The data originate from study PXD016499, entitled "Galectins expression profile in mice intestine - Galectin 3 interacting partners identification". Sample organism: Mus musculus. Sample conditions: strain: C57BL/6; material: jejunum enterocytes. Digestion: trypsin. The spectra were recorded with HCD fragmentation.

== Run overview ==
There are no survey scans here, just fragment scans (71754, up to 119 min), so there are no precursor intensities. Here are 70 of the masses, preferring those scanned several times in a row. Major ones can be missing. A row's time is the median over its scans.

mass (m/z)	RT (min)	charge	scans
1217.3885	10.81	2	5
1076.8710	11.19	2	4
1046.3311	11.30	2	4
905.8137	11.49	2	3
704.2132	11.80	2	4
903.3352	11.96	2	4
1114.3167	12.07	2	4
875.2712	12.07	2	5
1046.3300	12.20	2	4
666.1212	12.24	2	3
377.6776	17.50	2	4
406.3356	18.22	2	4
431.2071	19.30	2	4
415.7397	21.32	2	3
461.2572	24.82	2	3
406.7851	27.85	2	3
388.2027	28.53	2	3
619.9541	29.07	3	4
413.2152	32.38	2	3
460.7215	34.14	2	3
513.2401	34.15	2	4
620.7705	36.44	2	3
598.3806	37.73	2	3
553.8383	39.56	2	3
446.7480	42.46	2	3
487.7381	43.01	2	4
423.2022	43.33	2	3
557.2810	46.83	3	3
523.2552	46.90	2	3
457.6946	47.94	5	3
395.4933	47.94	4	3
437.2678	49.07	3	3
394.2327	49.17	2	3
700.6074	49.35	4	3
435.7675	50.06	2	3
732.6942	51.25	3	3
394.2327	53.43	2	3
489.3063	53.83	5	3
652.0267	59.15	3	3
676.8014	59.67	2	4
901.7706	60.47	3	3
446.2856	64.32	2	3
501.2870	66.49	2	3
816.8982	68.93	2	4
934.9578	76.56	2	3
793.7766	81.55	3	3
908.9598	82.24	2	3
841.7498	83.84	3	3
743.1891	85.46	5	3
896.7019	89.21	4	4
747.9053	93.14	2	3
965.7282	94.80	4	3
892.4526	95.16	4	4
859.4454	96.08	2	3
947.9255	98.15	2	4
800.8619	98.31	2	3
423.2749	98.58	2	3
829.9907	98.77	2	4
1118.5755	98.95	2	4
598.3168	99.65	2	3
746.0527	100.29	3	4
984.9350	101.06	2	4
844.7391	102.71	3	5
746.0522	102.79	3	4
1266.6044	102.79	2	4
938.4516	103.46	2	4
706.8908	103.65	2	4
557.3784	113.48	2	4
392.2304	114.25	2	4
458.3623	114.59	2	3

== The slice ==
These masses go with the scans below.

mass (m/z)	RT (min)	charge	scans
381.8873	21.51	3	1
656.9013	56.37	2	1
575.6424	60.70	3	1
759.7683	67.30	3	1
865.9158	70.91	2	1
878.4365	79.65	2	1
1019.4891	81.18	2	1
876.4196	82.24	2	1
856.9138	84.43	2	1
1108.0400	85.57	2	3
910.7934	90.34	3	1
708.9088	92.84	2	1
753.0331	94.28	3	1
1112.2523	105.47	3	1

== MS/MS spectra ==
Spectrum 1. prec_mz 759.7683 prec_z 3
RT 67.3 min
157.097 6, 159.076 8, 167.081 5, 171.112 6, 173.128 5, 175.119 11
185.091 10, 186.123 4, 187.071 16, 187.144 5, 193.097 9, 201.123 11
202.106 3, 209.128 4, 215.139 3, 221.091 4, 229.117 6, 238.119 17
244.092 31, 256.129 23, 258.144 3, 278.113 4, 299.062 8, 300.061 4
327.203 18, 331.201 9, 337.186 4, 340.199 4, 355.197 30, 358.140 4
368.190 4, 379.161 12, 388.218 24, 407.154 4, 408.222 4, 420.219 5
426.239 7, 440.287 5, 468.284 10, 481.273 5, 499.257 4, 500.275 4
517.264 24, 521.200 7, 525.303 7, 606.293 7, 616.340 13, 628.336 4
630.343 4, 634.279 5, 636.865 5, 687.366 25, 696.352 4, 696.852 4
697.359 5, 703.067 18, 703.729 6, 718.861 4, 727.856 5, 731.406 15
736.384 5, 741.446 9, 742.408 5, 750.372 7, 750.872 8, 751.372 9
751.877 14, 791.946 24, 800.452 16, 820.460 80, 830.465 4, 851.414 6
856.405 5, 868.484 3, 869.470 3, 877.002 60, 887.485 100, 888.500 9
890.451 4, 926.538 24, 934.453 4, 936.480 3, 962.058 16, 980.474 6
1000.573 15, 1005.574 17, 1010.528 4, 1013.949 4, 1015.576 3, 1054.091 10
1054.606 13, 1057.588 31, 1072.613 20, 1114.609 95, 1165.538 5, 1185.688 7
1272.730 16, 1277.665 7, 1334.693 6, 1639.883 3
Possible peptides:
#1 VAPSAVLGPNVSIGKGVTIGEGVR (almost certain)
Fragment annotation: y1 = 175.119, y5 = 517.264, y7 = 731.406, y8 = 830.465, y9 = 887.485, y10 = 1015.576, y11 = 1072.613, y12 = 1185.688, y13 = 1272.730, y13^2 = 636.865, y16^2 = 791.946, y17 = 1639.883, y17^2 = 820.460, y18^2 = 877.002, y19^2 = 926.538, y20^2 = 962.058, y22^2 = 1054.091, y22^3 = 703.067, b2 = 171.112, b4 = 355.197, b5 = 426.239, b6 = 525.303, b11 = 1005.574, y5-18 = 499.257, y9-18 = 869.470, y11-18 = 1054.606, y18-17^2 = 868.484, b4-18 = 337.186, b5-18 = 408.222, b10-18 = 888.500, a4 = 327.203, internal GV = 157.097, internal SA = 159.076, internal PS-18 = 167.081, internal SI-28 = 173.128, internal PS = 185.091, internal GK = 186.123, internal GE = 187.071, internal TI-28 = 187.144, internal SI = 201.123, internal TI = 215.139, internal APS-18 = 238.119, internal GEG = 244.092, internal APS = 256.129, internal SAV = 258.144, internal GPNV = 368.190, internal PSAVL = 468.284

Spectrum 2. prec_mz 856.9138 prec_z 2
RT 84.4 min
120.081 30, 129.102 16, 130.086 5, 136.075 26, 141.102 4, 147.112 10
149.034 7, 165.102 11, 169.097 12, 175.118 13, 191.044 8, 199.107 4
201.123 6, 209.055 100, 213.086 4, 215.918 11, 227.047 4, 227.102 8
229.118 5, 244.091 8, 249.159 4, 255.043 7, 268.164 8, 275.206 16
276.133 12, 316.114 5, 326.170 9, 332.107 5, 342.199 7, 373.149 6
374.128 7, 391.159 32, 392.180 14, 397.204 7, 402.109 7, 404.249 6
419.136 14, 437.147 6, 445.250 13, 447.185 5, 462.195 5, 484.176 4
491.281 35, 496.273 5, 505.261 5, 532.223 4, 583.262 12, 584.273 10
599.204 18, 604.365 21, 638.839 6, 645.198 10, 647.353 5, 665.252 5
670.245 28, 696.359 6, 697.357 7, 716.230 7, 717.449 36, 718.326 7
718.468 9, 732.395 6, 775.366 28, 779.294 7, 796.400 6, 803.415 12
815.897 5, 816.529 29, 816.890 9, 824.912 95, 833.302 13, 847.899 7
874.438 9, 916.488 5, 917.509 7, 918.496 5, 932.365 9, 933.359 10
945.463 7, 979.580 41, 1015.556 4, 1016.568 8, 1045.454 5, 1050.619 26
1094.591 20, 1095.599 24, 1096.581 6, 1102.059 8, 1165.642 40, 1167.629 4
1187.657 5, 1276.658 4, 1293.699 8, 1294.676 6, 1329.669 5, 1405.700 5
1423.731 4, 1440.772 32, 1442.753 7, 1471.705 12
Possible peptides: unknown

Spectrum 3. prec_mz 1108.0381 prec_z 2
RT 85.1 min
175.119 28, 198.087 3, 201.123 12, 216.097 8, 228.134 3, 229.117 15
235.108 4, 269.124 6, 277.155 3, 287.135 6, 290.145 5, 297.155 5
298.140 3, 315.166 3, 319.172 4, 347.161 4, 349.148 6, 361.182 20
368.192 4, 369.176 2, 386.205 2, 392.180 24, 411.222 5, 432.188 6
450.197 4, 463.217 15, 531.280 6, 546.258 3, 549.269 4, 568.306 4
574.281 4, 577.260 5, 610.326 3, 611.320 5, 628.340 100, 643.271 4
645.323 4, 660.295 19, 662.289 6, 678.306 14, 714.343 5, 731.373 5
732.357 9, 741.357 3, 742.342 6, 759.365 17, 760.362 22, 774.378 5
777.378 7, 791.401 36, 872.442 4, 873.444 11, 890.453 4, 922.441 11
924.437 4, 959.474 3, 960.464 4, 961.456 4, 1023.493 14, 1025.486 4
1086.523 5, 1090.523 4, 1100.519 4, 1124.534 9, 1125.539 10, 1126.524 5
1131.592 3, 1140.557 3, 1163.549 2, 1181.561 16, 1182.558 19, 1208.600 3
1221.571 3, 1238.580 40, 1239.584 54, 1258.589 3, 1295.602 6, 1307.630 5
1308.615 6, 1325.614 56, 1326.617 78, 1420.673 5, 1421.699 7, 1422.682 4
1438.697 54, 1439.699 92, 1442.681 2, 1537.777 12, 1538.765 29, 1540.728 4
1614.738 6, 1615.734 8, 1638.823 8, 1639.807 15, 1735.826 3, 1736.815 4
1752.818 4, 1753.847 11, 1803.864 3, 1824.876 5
Possible peptides:
#1 DLYANTVLSGGTTMYPGIADR (about even)
#2 DLYANTVLSGGTTMYPGLADR (about even)
I/L variants: identical fragment masses.
Fragment annotation, taking the likeliest candidate: y1 = 175.119, y2 = 290.145, y3 = 361.182, y6 = 628.340, y7 = 791.401, y8 = 922.441, y9 = 1023.493, y10 = 1124.534, y11 = 1181.561, y12 = 1238.580, y13 = 1325.614, y14 = 1438.697, y15 = 1537.777, y16 = 1638.823, b2 = 229.117, b3 = 392.180, b4 = 463.217, b5 = 577.260, b6 = 678.306, b7 = 777.378, b8 = 890.453, y6-18 = 610.326, y6-17 = 611.320, y7-17 = 774.378, y11-18 = 1163.549, y14-18 = 1420.673, y17-17 = 1735.826, b6-18 = 660.295, b7-18 = 759.365, b8-18 = 872.442, b9-18 = 959.474, b9-17 = 960.464, a2 = 201.123, a5 = 549.269, internal NT-18 = 198.087, internal NT = 216.097, internal YA = 235.108, internal ANT-18 = 269.124, internal LY = 277.155, internal ANT = 287.135, internal NTV-18 = 297.155, internal NTV = 315.166, internal YAN = 349.148, internal ANTV = 386.205, internal YANT = 450.197, y10 M+1 = 1125.539, y11 M+1 = 1182.558, y12 M+1 = 1239.584, y13 M+1 = 1326.617, y14 M+1 = 1439.699, y17-17 M+1 = 1736.815

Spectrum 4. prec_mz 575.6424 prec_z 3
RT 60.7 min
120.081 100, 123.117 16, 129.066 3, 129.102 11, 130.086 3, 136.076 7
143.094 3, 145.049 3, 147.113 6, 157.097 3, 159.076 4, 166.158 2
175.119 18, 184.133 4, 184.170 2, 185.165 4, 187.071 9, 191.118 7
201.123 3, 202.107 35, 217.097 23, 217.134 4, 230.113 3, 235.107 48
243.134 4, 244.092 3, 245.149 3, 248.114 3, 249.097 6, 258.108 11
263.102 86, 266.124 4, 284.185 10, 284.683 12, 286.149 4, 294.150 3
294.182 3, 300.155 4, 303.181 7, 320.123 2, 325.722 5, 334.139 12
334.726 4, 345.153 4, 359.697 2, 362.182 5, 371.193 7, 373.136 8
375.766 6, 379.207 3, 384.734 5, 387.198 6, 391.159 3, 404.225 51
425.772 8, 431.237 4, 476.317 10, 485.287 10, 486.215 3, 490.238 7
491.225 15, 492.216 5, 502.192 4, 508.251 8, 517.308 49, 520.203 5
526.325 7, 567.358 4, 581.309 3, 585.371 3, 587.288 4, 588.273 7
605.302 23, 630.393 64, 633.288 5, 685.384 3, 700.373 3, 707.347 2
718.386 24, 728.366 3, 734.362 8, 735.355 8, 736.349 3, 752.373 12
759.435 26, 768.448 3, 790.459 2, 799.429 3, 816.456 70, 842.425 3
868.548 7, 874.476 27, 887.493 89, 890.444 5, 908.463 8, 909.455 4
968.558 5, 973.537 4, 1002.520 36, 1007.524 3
Possible peptides:
#1 QHLEPFVGVLSSHFK (almost certain)
Fragment annotation: y1 = 147.113, y2 = 294.182, y3 = 431.237, y6 = 718.386, y6^2 = 359.697, y8 = 874.476, y9 = 973.537, b2 = 266.124, b3 = 379.207, b4 = 508.251, b5 = 605.302, b6 = 752.373, b8 = 908.463, b9 = 1007.524, y1-18 = 129.102, y1-17 = 130.086, y6-18 = 700.373, b2-18 = 248.114, b2-17 = 249.097, b3-17 = 362.182, b4-18 = 490.238, b4-17 = 491.225, b5-18 = 587.288, b5-17 = 588.273, b5-18^2 = 294.150, b6-18 = 734.362, b6-17 = 735.355, b8-18 = 890.444, immonium F = 120.081

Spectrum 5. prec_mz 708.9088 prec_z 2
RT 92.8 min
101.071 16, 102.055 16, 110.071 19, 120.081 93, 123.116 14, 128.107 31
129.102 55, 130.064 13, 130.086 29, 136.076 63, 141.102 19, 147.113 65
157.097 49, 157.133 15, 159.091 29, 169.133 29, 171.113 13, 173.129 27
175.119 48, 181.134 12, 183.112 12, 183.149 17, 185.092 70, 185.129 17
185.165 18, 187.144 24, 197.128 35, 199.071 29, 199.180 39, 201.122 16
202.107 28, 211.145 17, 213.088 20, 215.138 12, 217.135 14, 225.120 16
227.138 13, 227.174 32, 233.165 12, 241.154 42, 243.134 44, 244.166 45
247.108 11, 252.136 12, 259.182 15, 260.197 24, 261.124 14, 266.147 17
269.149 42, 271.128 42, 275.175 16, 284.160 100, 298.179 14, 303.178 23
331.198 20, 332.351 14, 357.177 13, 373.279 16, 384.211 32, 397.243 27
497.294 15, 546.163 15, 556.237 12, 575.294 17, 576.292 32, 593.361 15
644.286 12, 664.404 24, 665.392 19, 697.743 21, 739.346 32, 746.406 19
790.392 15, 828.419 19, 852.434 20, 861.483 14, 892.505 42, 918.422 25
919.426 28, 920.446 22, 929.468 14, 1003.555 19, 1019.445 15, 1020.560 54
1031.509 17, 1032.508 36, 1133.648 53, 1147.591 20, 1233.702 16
Possible peptides:
#1 SPVLQDIAGYLLK (almost certain)
Fragment annotation: y1 = 147.113, y2 = 260.197, y3 = 373.279, y5 = 593.361, y6 = 664.404, y8 = 892.505, y9 = 1020.560, y10 = 1133.648, y12^2 = 665.392, b2 = 185.092, b3 = 284.160, b4 = 397.243, y1-18 = 129.102, y1-17 = 130.086, y9-17 = 1003.555, b3-18 = 266.147, a2 = 157.097, internal LQD = 357.177, immonium Q = 101.071, immonium Y = 136.076

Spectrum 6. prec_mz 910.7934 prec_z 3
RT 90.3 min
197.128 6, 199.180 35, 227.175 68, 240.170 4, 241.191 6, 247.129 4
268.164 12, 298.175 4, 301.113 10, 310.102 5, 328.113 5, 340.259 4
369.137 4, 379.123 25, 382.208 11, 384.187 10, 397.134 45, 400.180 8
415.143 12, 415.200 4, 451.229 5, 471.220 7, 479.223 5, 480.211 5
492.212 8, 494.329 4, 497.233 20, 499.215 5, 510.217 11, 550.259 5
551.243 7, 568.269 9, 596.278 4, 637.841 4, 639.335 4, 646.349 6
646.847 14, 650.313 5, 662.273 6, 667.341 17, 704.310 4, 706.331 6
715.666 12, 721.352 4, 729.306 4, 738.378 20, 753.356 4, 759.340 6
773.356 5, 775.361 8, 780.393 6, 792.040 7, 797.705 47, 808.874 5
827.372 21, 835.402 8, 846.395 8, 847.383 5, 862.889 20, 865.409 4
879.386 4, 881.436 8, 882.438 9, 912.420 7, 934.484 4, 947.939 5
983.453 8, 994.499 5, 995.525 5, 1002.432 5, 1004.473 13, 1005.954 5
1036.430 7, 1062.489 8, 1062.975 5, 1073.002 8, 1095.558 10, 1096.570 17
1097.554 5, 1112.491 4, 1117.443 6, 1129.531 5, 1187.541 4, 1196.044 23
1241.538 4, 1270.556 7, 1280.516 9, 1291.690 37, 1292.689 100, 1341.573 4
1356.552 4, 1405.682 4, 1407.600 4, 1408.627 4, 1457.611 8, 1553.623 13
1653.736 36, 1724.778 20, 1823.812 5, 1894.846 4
Possible peptides:
#1 ILIPGINDAVAPVTDEEHALYDHID (almost certain)
Fragment annotation: y2 = 247.129, y3 = 384.187, y4 = 499.215, y5 = 662.273, y6 = 775.361, y7 = 846.395, y8 = 983.453, y9 = 1112.491, y10 = 1241.538, y11 = 1356.552, y12 = 1457.611, y12^2 = 729.306, y14 = 1653.736, y14^2 = 827.372, y15 = 1724.778, y15^2 = 862.889, y16 = 1823.812, y16^2 = 912.420, y17 = 1894.846, y17^2 = 947.939, y19^2 = 1062.489, y22^2 = 1196.044, y22^3 = 797.705, y23^3 = 835.402, b2 = 227.175, b3 = 340.259, b5 = 494.329, y22-17^2 = 1187.541, b18-17^2 = 934.484, a2 = 199.180, internal IPG = 268.164, internal PVT = 298.175, internal NDA = 301.113, internal PGIN = 382.208, internal GIND = 400.180, internal EHAL = 451.229, internal PGIND = 497.233, internal PGINDA = 568.269

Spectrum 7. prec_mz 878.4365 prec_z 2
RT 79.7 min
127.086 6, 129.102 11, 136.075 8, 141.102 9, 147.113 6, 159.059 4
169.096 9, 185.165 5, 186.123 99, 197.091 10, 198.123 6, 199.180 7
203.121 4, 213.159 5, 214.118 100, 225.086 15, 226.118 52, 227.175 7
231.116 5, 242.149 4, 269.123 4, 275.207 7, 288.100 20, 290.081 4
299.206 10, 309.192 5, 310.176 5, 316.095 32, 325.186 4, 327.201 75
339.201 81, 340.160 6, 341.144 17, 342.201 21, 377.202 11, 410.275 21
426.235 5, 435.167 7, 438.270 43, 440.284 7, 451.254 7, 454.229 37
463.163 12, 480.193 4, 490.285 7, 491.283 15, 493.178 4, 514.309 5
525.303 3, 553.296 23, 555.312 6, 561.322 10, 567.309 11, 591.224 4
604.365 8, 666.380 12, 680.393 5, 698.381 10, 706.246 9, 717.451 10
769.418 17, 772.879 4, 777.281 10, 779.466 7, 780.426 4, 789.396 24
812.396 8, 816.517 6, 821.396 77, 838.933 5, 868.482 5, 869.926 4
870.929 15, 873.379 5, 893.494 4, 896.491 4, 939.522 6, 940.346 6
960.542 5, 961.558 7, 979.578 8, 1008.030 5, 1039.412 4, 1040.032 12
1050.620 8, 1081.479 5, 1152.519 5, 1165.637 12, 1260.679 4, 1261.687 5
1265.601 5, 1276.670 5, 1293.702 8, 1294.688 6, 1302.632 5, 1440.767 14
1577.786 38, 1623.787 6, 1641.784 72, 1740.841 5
Possible peptides:
#1 [Delta:H(2)C(2)]-C[Carbamidomethyl]EFQDAYVLLSEKK (highly likely)
Fragment annotation: y1 = 147.113, y2 = 275.207, y4 = 491.283, y5 = 604.365, y6 = 717.451, y7 = 816.517, y8 = 979.578, y8^2 = 490.285, y9 = 1050.620, y10 = 1165.637, y11 = 1293.702, y12 = 1440.767, b2 = 316.095, b3 = 463.163, b4 = 591.224, b5 = 706.246, b6 = 777.281, b7 = 940.346, b8 = 1039.412, b9 = 1152.519, b10 = 1265.601, y1-18 = 129.102, y8-18 = 961.558, y11-17 = 1276.670, a1 = 159.059, a2 = 288.100, a3 = 435.167, precursor-17^2 = 869.926, immonium Y = 136.075

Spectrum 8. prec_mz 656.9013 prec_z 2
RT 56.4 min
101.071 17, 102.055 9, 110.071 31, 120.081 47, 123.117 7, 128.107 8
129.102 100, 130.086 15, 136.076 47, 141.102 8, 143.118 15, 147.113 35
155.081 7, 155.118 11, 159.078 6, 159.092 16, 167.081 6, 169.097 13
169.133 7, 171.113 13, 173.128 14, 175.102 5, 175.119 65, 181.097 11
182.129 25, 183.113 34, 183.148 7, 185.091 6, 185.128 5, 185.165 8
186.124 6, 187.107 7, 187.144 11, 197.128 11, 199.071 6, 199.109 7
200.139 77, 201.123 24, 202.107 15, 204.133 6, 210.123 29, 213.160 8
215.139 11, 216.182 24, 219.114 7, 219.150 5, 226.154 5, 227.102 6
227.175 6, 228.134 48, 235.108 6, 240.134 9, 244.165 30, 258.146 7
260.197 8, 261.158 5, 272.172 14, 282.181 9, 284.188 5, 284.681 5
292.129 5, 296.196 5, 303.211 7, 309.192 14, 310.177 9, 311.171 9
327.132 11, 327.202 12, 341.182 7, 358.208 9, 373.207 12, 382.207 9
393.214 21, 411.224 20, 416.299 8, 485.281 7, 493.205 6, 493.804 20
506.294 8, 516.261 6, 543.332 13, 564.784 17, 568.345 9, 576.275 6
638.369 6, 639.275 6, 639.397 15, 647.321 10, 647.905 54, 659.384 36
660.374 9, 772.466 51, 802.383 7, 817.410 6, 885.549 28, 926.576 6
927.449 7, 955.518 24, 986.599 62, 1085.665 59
Possible peptides:
#1 QVVTLLNELKR (almost certain)
Fragment annotation: y1 = 175.119, y2 = 303.211, y3 = 416.299, y5 = 659.384, y6 = 772.466, y7 = 885.549, y8 = 986.599, y8^2 = 493.804, y9 = 1085.665, y9^2 = 543.332, b2 = 228.134, b3 = 327.202, b2-18 = 210.123, b3-18 = 309.192, b3-17 = 310.177, b4-17 = 411.224, a1 = 101.071, a2 = 200.139, immonium E = 102.055

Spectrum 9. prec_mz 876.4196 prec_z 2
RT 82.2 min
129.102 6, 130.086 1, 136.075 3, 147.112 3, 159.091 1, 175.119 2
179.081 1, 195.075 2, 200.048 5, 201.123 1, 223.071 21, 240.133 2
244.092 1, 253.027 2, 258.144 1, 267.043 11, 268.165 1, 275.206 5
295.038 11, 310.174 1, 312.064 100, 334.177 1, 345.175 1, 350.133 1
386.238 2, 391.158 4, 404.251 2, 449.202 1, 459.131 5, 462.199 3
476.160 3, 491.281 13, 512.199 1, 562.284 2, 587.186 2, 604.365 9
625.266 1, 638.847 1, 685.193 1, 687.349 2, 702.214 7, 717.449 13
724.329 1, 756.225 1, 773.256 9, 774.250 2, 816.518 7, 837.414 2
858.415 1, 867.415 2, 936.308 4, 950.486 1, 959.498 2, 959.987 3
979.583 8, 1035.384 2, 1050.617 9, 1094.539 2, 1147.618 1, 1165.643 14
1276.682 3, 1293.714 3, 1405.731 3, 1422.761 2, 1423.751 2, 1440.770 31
Relative to scan 7, this peptide measures about 4.03 Da lighter. The peaks in common include that scan's y5, y6, y7, y8, y9, y10, y11 and y12. Shifted by that mass: scan 7's b2 to 312.064, b3 to 459.131, b4 to 587.186, b5 to 702.214, b6 to 773.256.
Possible peptides:
#1 C[Carbamidomethyl]EFQDAYVLLSEKK plus a sodium ion in place of a proton (+21.982 Da), site not determined (highly likely)
Fragment annotation: y1 = 147.112, y2 = 275.206, y3 = 404.251, y4 = 491.281, y5 = 604.365, y6 = 717.449, y7 = 816.518, y8 = 979.583, y9 = 1050.617, y10 = 1165.643, y11 = 1293.714, y12 = 1440.770, b2 = 312.064, b3 = 459.131, b4 = 587.186, b5 = 702.214, b6 = 773.256, b7 = 936.308, b8 = 1035.384, y1-18 = 129.102, y1-17 = 130.086, y3-18 = 386.238, y10-18 = 1147.618, y11-17 = 1276.682, y11-17^2 = 638.847, y12-18 = 1422.761, y12-17 = 1423.751, b5-17 = 685.193, b6-17 = 756.225, precursor-18^2 = 867.415, internal LS = 201.123, internal EK-18 = 240.133, internal QD = 244.092, internal EK = 258.144, internal AYV = 334.177, internal SEK = 345.175, internal DAY = 350.133, internal FQD = 391.158, internal DAYV = 449.202, internal FQDA = 462.199, immonium Y = 136.075

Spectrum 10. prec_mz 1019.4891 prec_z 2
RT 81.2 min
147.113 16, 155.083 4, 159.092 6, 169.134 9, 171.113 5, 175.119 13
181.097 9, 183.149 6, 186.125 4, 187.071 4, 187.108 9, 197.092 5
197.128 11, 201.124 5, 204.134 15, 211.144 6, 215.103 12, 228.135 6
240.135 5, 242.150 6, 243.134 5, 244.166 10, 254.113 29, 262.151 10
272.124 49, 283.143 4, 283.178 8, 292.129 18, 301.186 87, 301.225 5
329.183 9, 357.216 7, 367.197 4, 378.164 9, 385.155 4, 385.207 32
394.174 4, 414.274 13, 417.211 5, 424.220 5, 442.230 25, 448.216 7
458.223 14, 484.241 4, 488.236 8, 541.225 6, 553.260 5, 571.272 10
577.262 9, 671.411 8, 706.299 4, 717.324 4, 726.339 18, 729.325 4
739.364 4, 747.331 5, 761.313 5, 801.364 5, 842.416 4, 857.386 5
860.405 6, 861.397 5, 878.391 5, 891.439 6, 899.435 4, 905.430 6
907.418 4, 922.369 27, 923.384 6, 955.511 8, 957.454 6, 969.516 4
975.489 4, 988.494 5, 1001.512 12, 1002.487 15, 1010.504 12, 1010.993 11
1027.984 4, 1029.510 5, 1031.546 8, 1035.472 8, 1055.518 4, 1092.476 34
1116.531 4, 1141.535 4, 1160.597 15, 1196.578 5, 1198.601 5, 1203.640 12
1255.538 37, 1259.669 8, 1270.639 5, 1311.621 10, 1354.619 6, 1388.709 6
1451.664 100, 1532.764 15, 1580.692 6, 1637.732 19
Possible peptides:
#1 DVYQGSEVEC[Carbamidomethyl]TVGSLLPGK (almost certain)
Fragment annotation: y1 = 147.113, y2 = 204.134, y3 = 301.186, y4 = 414.274, y7 = 671.411, y10 = 1031.546, y11 = 1160.597, y12 = 1259.669, y13 = 1388.709, y15 = 1532.764, b2 = 215.103, b3 = 378.164, b8 = 878.391, y2-18 = 186.125, y3-18 = 283.178, b2-18 = 197.092, b7-18 = 761.313, a2 = 187.108, internal VGSL = 357.216, internal VYQG = 448.216

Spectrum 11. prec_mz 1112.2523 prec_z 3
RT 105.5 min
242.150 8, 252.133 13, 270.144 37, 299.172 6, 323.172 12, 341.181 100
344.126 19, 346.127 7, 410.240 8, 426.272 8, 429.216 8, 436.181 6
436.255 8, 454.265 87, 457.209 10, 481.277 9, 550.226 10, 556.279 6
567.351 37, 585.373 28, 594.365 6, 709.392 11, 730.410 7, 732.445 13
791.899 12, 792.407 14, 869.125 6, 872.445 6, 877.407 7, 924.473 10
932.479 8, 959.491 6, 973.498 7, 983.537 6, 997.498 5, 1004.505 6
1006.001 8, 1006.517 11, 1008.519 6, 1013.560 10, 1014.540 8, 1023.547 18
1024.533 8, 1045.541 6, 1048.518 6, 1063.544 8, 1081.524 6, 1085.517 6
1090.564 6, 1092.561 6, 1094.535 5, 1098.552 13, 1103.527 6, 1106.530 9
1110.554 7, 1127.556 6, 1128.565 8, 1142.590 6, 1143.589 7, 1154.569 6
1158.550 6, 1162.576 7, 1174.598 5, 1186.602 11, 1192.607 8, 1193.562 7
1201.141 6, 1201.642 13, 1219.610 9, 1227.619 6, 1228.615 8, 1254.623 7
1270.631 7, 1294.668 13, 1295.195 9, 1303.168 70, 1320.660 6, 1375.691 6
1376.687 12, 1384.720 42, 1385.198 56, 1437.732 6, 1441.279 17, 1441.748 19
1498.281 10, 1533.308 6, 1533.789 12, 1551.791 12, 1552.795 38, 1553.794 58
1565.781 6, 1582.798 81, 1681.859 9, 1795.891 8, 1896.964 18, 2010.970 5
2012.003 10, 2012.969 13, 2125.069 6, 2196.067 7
Possible peptides:
#1 [Acetyl]-VQALIYPALQALDTNVPSQQEGSHFPVLTR (highly likely)
Fragment annotation: y5 = 585.373, y6 = 732.445, y9 = 1013.560, y10 = 1142.590, y11 = 1270.631, y14 = 1582.798, y14^2 = 791.899, y15 = 1681.859, y16 = 1795.891, y17 = 1896.964, y18 = 2012.003, y19 = 2125.069, y20 = 2196.067, y20^2 = 1098.552, y21^2 = 1162.576, y23^2 = 1254.623, y24^2 = 1303.168, y25^2 = 1384.720, y28^2 = 1533.308, b2 = 270.144, b3 = 341.181, b4 = 454.265, b5 = 567.351, b6 = 730.410, b25^2 = 1375.691, y14-17 = 1565.781, y18-18^2 = 997.498, y24-17^2 = 1294.668, b2-18 = 252.133, b3-18 = 323.172, b4-18 = 436.255, a2 = 242.150, a4 = 426.272, internal PALQ = 410.240, internal PALQA = 481.277, y14^2 M+1 = 792.407, y10 M+1 = 1143.589

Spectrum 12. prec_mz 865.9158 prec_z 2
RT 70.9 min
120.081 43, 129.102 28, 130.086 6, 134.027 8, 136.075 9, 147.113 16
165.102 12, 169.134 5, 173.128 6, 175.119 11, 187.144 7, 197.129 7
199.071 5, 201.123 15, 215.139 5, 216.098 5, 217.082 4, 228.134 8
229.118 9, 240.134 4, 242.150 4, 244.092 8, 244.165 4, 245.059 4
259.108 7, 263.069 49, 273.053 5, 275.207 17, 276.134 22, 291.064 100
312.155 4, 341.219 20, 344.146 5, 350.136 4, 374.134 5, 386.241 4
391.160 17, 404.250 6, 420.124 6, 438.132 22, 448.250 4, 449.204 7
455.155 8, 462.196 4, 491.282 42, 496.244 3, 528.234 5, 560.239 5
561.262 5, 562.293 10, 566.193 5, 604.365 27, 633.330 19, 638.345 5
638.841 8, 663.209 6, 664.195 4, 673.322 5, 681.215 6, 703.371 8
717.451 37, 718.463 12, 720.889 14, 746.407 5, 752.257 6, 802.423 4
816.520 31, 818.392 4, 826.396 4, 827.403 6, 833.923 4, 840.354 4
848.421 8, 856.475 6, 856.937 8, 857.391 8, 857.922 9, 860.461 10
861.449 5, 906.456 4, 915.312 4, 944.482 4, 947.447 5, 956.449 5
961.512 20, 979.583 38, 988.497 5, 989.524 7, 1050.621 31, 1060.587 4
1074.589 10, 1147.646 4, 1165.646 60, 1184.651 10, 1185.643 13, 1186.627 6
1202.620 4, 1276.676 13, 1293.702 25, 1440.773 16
Possible peptides: unidentified

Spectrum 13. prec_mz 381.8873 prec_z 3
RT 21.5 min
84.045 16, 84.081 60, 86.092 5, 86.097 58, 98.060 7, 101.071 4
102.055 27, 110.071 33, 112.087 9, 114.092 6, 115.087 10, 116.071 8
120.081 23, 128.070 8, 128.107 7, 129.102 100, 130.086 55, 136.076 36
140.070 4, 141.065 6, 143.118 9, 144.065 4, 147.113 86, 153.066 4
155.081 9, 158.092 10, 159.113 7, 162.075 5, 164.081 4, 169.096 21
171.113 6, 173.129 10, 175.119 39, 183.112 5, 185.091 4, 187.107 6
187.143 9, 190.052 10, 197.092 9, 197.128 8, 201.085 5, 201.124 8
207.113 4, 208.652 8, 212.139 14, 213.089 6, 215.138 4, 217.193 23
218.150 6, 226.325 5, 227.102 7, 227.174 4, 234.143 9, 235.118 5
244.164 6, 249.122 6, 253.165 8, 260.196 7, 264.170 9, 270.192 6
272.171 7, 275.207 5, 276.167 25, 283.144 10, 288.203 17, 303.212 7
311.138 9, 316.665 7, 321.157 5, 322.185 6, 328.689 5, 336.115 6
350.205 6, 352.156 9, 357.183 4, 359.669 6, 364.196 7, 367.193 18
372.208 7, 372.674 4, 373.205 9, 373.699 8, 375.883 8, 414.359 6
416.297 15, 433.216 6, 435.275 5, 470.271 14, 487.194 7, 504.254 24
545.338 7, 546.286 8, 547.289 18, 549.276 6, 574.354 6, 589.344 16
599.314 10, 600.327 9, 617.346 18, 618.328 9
Possible peptides:
#1 LRAEEELRK (almost certain)
Fragment annotation: y1 = 147.113, y2 = 303.212, y3 = 416.297, y3^2 = 208.652, y4 = 545.338, b2 = 270.192, b4 = 470.271, b5 = 599.314, y1-18 = 129.102, y1-17 = 130.086, y4-18^2 = 264.170, y5-18^2 = 328.689, b2-17 = 253.165, precursor-18^3 = 375.883, immonium E-18 = 84.045, immonium K-17 = 84.081, immonium L/I = 86.097, immonium E = 102.055, immonium R-17 = 112.087

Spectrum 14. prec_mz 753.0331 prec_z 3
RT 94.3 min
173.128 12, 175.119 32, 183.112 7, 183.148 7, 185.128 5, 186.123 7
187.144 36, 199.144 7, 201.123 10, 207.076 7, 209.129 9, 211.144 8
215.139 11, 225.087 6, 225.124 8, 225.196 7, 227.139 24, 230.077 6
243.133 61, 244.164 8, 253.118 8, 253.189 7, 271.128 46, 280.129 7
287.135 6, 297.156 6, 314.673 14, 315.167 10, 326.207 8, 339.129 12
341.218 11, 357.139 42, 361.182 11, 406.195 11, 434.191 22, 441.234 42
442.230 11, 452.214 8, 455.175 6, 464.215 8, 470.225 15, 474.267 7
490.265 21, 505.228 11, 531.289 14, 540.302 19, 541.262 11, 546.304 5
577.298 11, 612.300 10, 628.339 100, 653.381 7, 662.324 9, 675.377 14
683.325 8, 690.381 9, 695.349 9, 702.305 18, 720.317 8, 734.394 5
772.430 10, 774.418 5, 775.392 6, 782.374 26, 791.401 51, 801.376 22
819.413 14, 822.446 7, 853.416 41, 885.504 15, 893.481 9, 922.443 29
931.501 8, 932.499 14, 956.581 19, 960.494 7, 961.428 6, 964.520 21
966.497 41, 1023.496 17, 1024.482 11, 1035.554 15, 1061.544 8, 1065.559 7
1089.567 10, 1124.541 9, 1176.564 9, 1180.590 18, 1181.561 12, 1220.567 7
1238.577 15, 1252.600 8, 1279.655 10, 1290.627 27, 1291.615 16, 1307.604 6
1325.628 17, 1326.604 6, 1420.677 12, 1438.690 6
Possible peptides:
#1 [Acetyl]-DLYANTVLSGGTTMYPGIADR (about even)
#2 [Acetyl]-DLYANTVLSGGTTMYPGLADR (about even)
I/L variants: identical fragment masses.
Fragment annotation, taking the likeliest candidate: y1 = 175.119, y3 = 361.182, y4 = 474.267, y5 = 531.289, y6 = 628.339, y6^2 = 314.673, y7 = 791.401, y8 = 922.443, y9 = 1023.496, y10 = 1124.541, y11 = 1181.561, y12 = 1238.577, y14 = 1438.690, b2 = 271.128, b3 = 434.191, b4 = 505.228, b6 = 720.317, y12-18 = 1220.567, y13-18 = 1307.604, y14-18 = 1420.677, b2-18 = 253.118, b6-18 = 702.305, b7-18 = 801.376, a2 = 243.133, a3 = 406.195, internal ANT = 287.135, internal NTV-18 = 297.156, internal NTV = 315.167

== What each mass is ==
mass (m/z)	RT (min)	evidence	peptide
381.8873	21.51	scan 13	LRAEEELRK
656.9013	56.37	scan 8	QVVTLLNELKR
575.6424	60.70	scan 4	QHLEPFVGVLSSHFK
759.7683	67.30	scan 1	VAPSAVLGPNVSIGKGVTIGEGVR
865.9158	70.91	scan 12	unknown
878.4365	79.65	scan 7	[Delta:H(2)C(2)]-C[Carbamidomethyl]EFQDAYVLLSEKK
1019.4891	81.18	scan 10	DVYQGSEVEC[Carbamidomethyl]TVGSLLPGK
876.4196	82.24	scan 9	C[Carbamidomethyl]EFQDAYVLLSEKK with a sodium ion in place of a proton (+21.982 Da) (unlocalised)
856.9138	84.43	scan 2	unknown
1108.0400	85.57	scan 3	DLYANTVLSGGTTMYPGIADR (I or L uncertain)
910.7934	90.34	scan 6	ILIPGINDAVAPVTDEEHALYDHID
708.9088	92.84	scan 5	SPVLQDIAGYLLK
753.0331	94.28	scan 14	[Acetyl]-DLYANTVLSGGTTMYPGIADR (I or L uncertain)
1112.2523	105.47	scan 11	[Acetyl]-VQALIYPALQALDTNVPSQQEGSHFPVLTR